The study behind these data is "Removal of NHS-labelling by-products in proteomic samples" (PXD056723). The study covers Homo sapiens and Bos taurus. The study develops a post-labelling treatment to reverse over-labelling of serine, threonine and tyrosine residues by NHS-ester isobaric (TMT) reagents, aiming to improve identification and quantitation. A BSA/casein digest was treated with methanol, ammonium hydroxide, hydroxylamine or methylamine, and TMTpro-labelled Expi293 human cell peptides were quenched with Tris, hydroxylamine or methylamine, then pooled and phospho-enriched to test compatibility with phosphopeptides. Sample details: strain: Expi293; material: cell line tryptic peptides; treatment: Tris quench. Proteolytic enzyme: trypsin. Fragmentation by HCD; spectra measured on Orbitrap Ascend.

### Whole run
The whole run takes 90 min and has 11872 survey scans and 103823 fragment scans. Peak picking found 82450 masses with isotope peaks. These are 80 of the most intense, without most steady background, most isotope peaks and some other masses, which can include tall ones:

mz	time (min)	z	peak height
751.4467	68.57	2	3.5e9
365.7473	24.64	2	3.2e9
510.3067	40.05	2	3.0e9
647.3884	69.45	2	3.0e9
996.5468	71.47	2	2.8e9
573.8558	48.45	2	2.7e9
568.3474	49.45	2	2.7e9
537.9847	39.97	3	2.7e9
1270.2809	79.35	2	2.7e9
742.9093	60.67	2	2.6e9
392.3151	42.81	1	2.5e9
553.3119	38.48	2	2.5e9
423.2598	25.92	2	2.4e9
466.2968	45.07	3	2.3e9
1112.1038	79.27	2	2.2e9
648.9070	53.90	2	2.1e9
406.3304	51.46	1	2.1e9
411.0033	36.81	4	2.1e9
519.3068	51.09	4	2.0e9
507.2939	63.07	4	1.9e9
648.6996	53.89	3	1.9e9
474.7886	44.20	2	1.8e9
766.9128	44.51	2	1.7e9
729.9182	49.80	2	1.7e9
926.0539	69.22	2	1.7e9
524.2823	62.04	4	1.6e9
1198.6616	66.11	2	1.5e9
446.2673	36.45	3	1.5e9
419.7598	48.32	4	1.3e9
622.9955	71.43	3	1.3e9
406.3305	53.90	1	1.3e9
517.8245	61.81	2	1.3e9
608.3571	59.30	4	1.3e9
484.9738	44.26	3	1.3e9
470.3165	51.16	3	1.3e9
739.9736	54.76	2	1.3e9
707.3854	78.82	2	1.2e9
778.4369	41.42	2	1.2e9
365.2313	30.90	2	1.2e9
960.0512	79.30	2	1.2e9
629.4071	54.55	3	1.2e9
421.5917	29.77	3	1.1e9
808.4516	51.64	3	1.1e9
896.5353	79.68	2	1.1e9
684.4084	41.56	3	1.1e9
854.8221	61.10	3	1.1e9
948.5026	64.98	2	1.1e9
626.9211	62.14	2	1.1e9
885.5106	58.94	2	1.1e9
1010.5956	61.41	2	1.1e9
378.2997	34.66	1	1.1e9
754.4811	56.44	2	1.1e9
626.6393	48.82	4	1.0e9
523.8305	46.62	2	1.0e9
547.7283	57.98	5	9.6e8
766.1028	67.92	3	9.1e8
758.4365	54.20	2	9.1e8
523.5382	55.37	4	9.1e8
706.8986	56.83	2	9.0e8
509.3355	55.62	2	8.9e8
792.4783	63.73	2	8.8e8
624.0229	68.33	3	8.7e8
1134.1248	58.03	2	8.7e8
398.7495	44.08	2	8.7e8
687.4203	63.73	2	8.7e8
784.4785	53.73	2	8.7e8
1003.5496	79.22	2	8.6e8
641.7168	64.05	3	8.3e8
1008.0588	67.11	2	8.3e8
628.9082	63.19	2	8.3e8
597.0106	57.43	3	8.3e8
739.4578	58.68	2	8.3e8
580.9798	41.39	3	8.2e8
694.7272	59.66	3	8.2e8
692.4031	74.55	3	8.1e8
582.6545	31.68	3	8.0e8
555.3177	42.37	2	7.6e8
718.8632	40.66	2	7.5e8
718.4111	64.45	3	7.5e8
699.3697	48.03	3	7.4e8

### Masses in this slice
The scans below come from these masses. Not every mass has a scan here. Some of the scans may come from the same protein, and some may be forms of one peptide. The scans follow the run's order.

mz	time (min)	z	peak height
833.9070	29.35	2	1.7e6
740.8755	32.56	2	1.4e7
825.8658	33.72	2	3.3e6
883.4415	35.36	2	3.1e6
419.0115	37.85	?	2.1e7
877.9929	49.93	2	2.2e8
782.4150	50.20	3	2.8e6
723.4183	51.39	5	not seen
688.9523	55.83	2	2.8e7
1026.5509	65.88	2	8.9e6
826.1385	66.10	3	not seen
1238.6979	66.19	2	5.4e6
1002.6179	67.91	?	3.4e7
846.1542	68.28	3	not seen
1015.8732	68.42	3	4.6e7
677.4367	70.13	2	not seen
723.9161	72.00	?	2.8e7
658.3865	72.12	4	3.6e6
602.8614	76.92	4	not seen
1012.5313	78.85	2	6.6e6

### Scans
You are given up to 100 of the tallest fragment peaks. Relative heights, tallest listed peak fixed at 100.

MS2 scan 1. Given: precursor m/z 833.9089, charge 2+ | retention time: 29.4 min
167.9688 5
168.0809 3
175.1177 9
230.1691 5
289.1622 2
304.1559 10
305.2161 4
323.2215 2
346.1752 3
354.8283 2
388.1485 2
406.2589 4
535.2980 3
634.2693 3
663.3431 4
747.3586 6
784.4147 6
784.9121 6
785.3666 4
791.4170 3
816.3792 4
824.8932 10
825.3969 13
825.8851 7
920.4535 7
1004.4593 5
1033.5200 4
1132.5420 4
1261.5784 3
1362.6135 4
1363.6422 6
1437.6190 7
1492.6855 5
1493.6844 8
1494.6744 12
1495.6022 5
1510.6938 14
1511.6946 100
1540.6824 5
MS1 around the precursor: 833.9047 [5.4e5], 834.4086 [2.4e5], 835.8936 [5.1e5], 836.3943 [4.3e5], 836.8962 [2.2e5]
Interpretation: (+304.21)-TEQGAELSNEER
Est. probability: 0.99
Next best: nothing close
Ion assignments: 175.1177 y1; 304.1559 y2; 634.2693 y5; 747.3586 y6; 1004.4593 y9; 1132.5420 y10; 1261.5784 y11; 406.2589 b1; 535.2980 b2; 791.4170 b5; 920.4535 b6; 1033.5200 b7; 1363.6422 b10; 1492.6855 b11; 824.8932 precursor-H2O++; 825.3969 precursor-NH3++; 1493.6844 b11 iso1

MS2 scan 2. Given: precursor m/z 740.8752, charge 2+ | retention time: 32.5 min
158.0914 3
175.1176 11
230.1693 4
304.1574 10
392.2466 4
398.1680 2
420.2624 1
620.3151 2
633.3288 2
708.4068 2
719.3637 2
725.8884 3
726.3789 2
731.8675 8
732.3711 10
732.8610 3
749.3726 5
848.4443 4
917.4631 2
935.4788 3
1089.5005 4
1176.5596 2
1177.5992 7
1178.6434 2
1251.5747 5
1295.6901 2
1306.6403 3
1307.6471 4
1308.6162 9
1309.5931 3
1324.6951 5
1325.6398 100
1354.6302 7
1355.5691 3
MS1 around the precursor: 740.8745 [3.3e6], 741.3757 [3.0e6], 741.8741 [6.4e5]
Interpretation: (+304.21)-SGGNEVSIEER
Est. probability: 0.99
Next best: nothing close
Ion assignments: 175.1176 y1; 304.1574 y2; 633.3288 y5; 1089.5005 y10; 392.2466 b1; 749.3726 b5; 848.4443 b6; 935.4788 b7; 1177.5992 b9; 1306.6403 b10; 158.0914 y1-NH3; 917.4631 b7-H2O; 731.8675 precursor-H2O++; 732.3711 precursor-NH3++; 1307.6471 b10 iso1

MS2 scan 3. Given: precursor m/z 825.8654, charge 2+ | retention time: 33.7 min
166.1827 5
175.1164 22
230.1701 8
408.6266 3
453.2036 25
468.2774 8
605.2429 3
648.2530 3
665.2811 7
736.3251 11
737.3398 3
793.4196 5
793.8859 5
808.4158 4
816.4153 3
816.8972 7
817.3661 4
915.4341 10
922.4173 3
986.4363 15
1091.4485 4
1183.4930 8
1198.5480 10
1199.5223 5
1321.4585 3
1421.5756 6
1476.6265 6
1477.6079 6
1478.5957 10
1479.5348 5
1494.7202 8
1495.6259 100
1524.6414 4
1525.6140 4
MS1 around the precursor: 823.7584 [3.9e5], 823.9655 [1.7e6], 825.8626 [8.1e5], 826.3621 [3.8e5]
Interpretation: (+304.21)-YTC(+57.02)GEAPDYDR
Est. probability: 0.99
Next best: nothing close
Ion assignments: 175.1164 y1; 453.2036 y3; 665.2811 y5; 736.3251 y6; 468.2774 b1; 915.4341 b5; 1198.5480 b8; 1476.6265 b10; 648.2530 y5-NH3; 817.3661 precursor-NH3++

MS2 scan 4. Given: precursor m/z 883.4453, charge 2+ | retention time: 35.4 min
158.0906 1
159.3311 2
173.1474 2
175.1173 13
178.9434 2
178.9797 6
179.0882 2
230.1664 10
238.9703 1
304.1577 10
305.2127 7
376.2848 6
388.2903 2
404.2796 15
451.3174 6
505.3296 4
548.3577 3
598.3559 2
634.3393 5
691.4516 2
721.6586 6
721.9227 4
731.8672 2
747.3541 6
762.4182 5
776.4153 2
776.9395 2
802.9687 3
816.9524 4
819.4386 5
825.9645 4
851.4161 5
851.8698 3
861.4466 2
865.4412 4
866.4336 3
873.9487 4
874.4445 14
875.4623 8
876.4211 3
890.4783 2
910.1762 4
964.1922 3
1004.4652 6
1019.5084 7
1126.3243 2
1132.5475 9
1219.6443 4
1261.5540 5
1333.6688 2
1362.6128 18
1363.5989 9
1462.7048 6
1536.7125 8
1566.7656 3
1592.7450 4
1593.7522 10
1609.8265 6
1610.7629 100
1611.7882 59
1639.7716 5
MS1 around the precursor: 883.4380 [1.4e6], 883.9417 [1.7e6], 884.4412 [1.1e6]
Compared with scan 1, the neutral mass is about 99.07 Da heavier. Shared peaks include that scan's y1, y2, y6, y9 and y11. Shifted by that mass: that scan's b1 to 505.3296 (b2 here), b5 to 890.4783 (b6 here), b6 to 1019.5084 (b7 here), b10 to 1462.7048 (b11 here).
Interpretation: (+304.21)-VTEQGAELSNEER
Est. probability: 0.90
Next best: nothing close
Ion assignments: 175.1173 y1; 304.1577 y2; 747.3541 y6; 876.4211 y7; 1004.4652 y9; 1261.5540 y11; 1362.6128 y12; 404.2796 b1; 505.3296 b2; 762.4182 b4; 819.4386 b5; 890.4783 b6; 1019.5084 b7; 1219.6443 b9; 1333.6688 b10; 1462.7048 b11; 158.0906 y1-NH3; 376.2848 a1; 874.4445 precursor-H2O++; 305.2127 intact tag

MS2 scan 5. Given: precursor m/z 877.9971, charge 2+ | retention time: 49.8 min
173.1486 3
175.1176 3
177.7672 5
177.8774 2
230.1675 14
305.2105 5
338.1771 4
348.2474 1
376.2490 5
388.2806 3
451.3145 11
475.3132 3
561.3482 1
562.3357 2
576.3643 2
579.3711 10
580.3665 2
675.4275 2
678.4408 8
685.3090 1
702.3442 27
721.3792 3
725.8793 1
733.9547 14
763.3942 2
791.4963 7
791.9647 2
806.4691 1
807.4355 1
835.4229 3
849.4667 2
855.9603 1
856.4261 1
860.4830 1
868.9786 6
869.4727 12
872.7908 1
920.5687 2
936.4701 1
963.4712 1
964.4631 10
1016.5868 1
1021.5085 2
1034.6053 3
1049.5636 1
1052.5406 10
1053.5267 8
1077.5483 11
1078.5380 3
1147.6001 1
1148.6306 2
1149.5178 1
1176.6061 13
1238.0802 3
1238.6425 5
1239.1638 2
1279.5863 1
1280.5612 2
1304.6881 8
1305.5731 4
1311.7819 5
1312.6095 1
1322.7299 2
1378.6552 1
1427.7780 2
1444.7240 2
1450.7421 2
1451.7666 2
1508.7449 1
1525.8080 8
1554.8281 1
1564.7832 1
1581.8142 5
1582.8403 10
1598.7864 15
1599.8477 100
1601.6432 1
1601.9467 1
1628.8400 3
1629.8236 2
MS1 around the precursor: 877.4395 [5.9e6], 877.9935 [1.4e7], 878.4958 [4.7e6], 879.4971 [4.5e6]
Interpretation: (+42.01)-MDK(+304.21)NELVQK(+304.21)
Est. probability: 0.99
Next best: nothing close
Ion assignments: 451.3145 y1; 579.3711 y2; 678.4408 y3; 920.5687 y5; 1034.6053 y6; 733.9547 y7++; 721.3792 b3; 835.4229 b4; 964.4631 b5; 1077.5483 b6; 1176.6061 b7; 1016.5868 y6-H2O; 936.4701 a5; 868.9786 precursor-H2O++; 869.4727 precursor-NH3++; 305.2105 intact tag

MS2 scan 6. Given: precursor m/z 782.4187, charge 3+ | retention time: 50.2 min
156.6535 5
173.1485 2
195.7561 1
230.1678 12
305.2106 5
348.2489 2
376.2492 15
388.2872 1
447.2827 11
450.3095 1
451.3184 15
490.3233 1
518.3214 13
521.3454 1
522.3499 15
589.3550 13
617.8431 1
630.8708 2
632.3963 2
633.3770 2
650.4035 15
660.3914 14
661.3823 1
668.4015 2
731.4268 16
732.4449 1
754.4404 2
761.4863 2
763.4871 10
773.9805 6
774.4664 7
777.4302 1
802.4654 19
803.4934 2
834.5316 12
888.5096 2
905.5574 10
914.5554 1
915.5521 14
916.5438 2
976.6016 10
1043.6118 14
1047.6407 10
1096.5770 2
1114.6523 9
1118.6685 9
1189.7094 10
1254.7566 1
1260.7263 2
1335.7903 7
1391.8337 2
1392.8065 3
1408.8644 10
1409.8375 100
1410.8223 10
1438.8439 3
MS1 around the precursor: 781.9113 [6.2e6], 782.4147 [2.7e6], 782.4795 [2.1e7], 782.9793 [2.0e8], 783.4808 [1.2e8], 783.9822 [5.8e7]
Interpretation: (+304.21)-AAAAAAAAAATRETWRAASPR
Est. probability: 0.90
Next best: nothing close
Ion assignments: 376.2492 b1; 447.2827 b2; 518.3214 b3; 589.3550 b4; 660.3914 b5; 731.4268 b6; 802.4654 b7; 348.2489 a1; 490.3233 a3; 632.3963 a5; 774.4664 a7; 305.2106 intact tag

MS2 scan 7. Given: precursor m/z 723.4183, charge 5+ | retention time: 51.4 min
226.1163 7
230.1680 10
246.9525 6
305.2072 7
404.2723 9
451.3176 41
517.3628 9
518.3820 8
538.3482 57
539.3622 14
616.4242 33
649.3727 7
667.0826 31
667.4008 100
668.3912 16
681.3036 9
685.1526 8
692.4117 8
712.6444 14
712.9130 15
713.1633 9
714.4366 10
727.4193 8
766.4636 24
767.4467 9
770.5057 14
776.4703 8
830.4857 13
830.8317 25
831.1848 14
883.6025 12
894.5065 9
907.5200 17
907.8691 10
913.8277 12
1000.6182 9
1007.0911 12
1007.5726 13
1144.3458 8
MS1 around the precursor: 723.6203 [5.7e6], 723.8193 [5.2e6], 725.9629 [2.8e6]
Interpretation: (+304.21)-VLVPGIPGHHAAIK(+304.21)PAPPQTEQVESK(+304.21)
Est. probability: 0.90
Next best: nothing close
Ion assignments: 451.3176 y1; 538.3482 y2; 667.4008 y3; 766.4636 y4; 894.5065 y5; 404.2723 b1; 517.3628 b2; 616.4242 b3; 770.5057 b5; 883.6025 b6; 727.4193 b12++; 667.0826 b14+++; 830.4857 b19+++; 649.3727 y3-H2O; 226.1163 PQ internal

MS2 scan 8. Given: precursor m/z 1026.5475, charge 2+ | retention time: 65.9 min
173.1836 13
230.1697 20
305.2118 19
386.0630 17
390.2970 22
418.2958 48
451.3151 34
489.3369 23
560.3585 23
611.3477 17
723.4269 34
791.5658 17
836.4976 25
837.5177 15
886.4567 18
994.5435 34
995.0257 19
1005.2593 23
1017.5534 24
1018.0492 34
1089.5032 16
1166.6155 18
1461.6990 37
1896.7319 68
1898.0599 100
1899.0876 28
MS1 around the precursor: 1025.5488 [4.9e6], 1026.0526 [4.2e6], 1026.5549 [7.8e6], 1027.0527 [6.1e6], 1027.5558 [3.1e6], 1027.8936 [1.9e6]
Interpretation: (+304.21)-IAAYLQSDQFC(+57.02)K(+304.21)
Est. probability: 0.99
Next best: nothing close
Ion assignments: 451.3151 y1; 611.3477 y2; 886.4567 y4; 418.2958 b1; 489.3369 b2; 560.3585 b3; 723.4269 b4; 836.4976 b5; 1166.6155 b8; 390.2970 a1; 1017.5534 precursor-H2O++; 1018.0492 precursor-NH3++; 305.2118 intact tag

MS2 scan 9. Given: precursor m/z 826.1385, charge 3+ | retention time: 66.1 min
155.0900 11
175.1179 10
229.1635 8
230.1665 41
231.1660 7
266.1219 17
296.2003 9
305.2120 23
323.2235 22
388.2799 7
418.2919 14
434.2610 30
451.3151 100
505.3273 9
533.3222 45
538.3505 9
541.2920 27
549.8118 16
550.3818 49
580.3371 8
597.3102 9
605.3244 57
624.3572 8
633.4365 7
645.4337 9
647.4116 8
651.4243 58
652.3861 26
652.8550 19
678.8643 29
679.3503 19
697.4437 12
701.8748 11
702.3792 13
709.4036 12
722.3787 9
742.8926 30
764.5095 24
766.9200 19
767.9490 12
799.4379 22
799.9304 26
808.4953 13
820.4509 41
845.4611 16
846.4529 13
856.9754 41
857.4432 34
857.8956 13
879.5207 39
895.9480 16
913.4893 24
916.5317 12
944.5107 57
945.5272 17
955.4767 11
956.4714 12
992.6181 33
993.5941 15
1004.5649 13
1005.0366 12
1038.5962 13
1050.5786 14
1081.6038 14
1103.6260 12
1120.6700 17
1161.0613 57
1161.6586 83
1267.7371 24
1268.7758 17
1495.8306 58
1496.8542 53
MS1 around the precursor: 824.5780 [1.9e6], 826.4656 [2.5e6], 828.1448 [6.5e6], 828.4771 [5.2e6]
Interpretation: (+304.21)-EVPNTVHQFQLDITVK(+304.21)
Est. probability: 0.90
Next best: nothing close
Ion assignments: 451.3151 y1; 550.3818 y2; 651.4243 y3; 764.5095 y4; 879.5207 y5; 992.6181 y6; 1120.6700 y7; 1267.7371 y8; 766.9200 y10++; 434.2610 b1; 533.3222 b2; 845.4611 b5; 944.5107 b6; 1081.6038 b7; 541.2920 b7++; 605.3244 b8++; 678.8643 b9++; 742.8926 b10++; 799.4379 b11++; 913.4893 b13++; 633.4365 y3-H2O; 955.4767 b14-NH3++; 1005.0366 b15-NH3++; 505.3273 a2; 916.5317 a6; 820.4509 precursor-NH3+++; 305.2120 intact tag

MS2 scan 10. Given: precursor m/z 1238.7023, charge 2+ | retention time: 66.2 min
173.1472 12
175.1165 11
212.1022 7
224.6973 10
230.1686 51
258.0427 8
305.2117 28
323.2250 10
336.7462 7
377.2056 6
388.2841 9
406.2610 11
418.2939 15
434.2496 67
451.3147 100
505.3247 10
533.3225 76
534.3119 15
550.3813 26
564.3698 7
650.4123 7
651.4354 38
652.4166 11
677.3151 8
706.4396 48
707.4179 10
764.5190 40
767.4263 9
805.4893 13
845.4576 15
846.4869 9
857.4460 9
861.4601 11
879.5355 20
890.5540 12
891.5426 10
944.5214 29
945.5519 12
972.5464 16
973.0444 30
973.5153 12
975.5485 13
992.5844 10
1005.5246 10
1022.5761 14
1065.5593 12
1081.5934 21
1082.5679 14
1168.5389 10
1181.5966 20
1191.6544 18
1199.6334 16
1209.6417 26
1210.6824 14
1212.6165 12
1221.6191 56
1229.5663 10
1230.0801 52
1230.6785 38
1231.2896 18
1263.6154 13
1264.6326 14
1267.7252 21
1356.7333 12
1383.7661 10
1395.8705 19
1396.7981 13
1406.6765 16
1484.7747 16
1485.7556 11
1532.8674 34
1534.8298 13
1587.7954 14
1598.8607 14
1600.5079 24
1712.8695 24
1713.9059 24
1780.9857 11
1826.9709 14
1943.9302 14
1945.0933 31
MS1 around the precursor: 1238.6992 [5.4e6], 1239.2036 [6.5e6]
The same neutral mass as scan 9, in a different charge state and at about the same time. Shared peaks include that scan's b6, b7, y1, y2, y3, y4, y5 and y8.
Interpretation: (+304.21)-EVPNTVHQFQLDITVK(+304.21)
Est. probability: 0.99
Next best: nothing close
Ion assignments: 451.3147 y1; 550.3813 y2; 651.4354 y3; 764.5190 y4; 879.5355 y5; 1267.7252 y8; 1532.8674 y10; 972.5464 y14++; 434.2496 b1; 533.3225 b2; 845.4576 b5; 944.5214 b6; 1081.5934 b7; 1209.6417 b8; 1356.7333 b9; 1484.7747 b10; 1712.8695 b12; 1191.6544 b8-H2O; 406.2610 a1; 505.3247 a2; 305.2117 intact tag; 973.0444 y14++ iso1

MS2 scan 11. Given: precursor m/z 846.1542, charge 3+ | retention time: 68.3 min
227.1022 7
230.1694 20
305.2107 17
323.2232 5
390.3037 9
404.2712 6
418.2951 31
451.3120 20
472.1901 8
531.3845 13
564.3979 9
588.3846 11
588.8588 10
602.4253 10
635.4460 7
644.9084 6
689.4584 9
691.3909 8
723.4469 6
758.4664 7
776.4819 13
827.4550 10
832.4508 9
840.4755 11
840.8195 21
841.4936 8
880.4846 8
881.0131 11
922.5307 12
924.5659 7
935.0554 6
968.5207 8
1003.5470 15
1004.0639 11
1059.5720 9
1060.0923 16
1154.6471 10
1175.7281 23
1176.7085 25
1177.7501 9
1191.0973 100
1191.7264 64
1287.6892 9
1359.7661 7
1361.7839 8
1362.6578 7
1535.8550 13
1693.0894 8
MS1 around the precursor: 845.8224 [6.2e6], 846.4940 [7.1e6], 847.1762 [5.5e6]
Interpretation: (+304.21)-IIASSPEMDLPTVSALRK(+304.21)
Est. probability: 0.90
Next best: nothing close
Ion assignments: 451.3120 y1; 1175.7281 y8; 588.3846 y8++; 644.9084 y9++; 881.0131 y13++; 1003.5470 y16++; 1060.0923 y17++; 418.2951 b1; 531.3845 b2; 602.4253 b3; 689.4584 b4; 776.4819 b5; 758.4664 b5-H2O; 390.3037 a1; 840.4755 precursor-NH3+++

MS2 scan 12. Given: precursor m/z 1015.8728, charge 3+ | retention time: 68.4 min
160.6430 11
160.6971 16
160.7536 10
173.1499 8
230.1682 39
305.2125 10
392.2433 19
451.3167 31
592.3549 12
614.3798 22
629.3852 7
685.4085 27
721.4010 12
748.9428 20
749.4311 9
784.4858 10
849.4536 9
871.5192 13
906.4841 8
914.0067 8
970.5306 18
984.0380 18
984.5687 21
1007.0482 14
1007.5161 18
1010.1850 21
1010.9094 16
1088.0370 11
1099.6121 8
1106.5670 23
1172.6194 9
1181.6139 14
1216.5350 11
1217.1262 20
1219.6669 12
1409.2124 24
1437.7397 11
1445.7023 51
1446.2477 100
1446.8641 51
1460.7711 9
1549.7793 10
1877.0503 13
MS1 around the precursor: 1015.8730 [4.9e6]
Interpretation: (+304.21)-SVTEQGAELSNEERNLLSVAYK(+304.21)
Est. probability: 0.99
Next best: nothing close
Ion assignments: 451.3167 y1; 614.3798 y2; 685.4085 y3; 784.4858 y4; 871.5192 y5; 748.9428 y10++; 914.0067 y13++; 970.5306 y14++; 392.2433 b1; 592.3549 b3; 721.4010 b4; 849.4536 b5; 906.4841 b6; 1106.5670 b8; 1219.6669 b9; 1549.7793 b12; 1172.6194 b19-NH3++; 305.2125 intact tag

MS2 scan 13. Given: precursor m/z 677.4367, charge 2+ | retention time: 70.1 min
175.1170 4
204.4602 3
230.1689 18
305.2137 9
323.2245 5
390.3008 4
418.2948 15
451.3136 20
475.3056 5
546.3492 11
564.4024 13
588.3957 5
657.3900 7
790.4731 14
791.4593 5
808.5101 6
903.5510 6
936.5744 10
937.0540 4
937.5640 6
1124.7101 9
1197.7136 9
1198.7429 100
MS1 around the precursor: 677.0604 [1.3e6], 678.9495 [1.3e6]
Interpretation: (+304.21)-LAGPFLK(+304.21)
Est. probability: 0.90
Next best: nothing close
Ion assignments: 451.3136 y1; 564.4024 y2; 808.5101 y4; 936.5744 y6; 418.2948 b1; 546.3492 b3; 790.4731 b5; 903.5510 b6; 390.3008 a1; 305.2137 intact tag

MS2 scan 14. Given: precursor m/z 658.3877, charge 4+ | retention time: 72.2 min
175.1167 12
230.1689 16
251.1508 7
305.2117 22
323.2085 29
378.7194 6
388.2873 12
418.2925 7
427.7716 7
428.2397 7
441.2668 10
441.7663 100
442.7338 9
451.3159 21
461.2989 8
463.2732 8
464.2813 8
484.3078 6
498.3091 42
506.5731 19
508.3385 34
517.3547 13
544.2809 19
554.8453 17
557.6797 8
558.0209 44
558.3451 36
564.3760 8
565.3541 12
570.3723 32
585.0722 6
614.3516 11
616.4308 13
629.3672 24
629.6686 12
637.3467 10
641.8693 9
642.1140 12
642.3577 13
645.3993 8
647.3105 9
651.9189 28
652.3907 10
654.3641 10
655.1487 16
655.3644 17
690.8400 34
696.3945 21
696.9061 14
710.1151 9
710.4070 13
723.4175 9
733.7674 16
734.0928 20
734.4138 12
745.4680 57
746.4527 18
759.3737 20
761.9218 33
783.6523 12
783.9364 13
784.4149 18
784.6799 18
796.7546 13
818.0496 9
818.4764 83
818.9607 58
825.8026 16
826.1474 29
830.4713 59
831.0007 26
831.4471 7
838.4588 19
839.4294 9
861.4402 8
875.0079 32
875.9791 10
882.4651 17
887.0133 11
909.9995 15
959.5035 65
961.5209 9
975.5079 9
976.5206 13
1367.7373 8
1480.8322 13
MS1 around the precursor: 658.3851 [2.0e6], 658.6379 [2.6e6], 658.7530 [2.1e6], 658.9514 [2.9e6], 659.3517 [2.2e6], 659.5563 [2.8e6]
Interpretation: (+304.21)-IVVEHIIMK(+304.21)PAC(+57.02)PLFVR
Est. probability: 0.50
Next best: (+304.21)-IVVEHLIMK(+304.21)PAC(+57.02)PLFVR (prob. 0.50)
Ion assignments (first sequence): 175.1167 y1; 959.5035 y8; 696.3945 y9++; 761.9218 y10++; 818.4764 y11++; 875.0079 y12++; 629.3672 y13+++; 418.2925 b1; 517.3547 b2; 616.4308 b3; 745.4680 b4; 441.7663 b5++; 498.3091 b6++; 554.8453 b7++; 558.0209 b9+++; 614.3516 y5-NH3; 305.2117 intact tag

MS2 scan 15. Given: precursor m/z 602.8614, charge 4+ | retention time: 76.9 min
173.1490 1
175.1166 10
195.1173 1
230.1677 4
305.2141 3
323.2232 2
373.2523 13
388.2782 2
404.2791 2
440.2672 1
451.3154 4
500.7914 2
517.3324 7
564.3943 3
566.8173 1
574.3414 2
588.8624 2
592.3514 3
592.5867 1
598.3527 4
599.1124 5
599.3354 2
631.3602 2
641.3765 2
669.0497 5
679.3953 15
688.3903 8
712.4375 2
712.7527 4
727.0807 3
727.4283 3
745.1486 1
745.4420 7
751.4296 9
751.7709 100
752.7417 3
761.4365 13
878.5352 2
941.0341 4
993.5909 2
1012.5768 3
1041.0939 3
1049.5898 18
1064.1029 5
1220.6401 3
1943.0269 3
Interpretation: (+304.21)-VSTSQAAIAELLENIIK(+304.21)
Est. probability: 0.90
Next best: nothing close
Ion assignments: 451.3154 y1; 564.3943 y2; 517.3324 y6++; 404.2791 b1; 592.3514 b3; 679.3953 b4; 574.3414 b3-H2O; 598.3527 precursor-H2O++++; 305.2141 intact tag

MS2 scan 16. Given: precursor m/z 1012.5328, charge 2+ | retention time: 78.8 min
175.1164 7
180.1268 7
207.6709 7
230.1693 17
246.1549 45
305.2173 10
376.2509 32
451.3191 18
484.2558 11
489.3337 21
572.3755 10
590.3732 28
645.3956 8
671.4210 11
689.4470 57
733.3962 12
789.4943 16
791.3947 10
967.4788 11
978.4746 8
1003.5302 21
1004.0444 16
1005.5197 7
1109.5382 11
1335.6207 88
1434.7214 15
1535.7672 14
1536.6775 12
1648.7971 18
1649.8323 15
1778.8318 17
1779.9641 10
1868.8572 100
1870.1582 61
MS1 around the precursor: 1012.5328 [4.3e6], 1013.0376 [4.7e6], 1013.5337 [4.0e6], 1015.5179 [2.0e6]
Interpretation: (+304.21)-ALTVPELTQQMFDAR
Est. probability: 0.99
Next best: nothing close
Ion assignments: 175.1164 y1; 246.1549 y2; 1109.5382 y9; 1335.6207 y11; 1434.7214 y12; 1535.7672 y13; 376.2509 b1; 489.3337 b2; 590.3732 b3; 689.4470 b4; 572.3755 b3-H2O; 1003.5302 precursor-H2O++; 1004.0444 precursor-NH3++

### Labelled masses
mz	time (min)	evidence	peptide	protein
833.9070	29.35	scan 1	(+304.21)-TEQGAELSNEER	YWHAZ (or a close relative)
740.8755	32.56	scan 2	(+304.21)-SGGNEVSIEER	WDR43
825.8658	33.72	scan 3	(+304.21)-YTC(+57.02)GEAPDYDR	GSTM3
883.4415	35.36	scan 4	(+304.21)-VTEQGAELSNEER	YWHAZ (or a close relative)
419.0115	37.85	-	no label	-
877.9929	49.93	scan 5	(+42.01)-MDK(+304.21)NELVQK(+304.21)	YWHAZ
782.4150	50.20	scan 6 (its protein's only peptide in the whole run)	(+304.21)-AAAAAAAAAATRETWRAASPR	SRRD (rests on one peptide)
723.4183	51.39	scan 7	(+304.21)-VLVPGIPGHHAAIK(+304.21)PAPPQTEQVESK(+304.21)	WDR43
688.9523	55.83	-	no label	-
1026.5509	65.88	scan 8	(+304.21)-IAAYLQSDQFC(+57.02)K(+304.21)	GSTM3
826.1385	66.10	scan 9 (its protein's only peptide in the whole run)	(+304.21)-EVPNTVHQFQLDITVK(+304.21)	NDUFA6 (rests on one peptide)
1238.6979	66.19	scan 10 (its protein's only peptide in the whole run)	(+304.21)-EVPNTVHQFQLDITVK(+304.21)	NDUFA6 (rests on one peptide)
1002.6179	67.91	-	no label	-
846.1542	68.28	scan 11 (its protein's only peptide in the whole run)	(+304.21)-IIASSPEMDLPTVSALRK(+304.21)	PYCR2 (rests on one peptide)
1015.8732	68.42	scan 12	(+304.21)-SVTEQGAELSNEERNLLSVAYK(+304.21)	YWHAZ
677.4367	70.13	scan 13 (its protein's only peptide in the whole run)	(+304.21)-LAGPFLK(+304.21)	FCHSD1 (rests on one peptide)
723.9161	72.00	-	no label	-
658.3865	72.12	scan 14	(+304.21)-IVVEHIIMK(+304.21)PAC(+57.02)PLFVR (I or L uncertain)	TMEM33
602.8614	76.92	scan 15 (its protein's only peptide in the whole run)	(+304.21)-VSTSQAAIAELLENIIK(+304.21)	DEPDC1 (rests on one peptide)
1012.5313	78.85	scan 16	(+304.21)-ALTVPELTQQMFDAR	TUBB6

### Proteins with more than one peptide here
- Scans 1, 4, 5 and 12: 4 peptides of 14-3-3 protein zeta/delta (YWHAZ, P63104). These scans cover residues 1-9 and 28-49 of its 245 residues. 2 of the peptides could also come from a close relative.
- Scans 2 and 7: 2 peptides of WD repeat-containing protein 43 (WDR43, Q15061). These scans cover residues 403-428 and 431-441 of its 677 residues.
- Scans 3 and 8: 2 peptides of Glutathione S-transferase Mu 3 (GSTM3, P21266). These scans cover residues 37-47 and 198-209 of its 225 residues.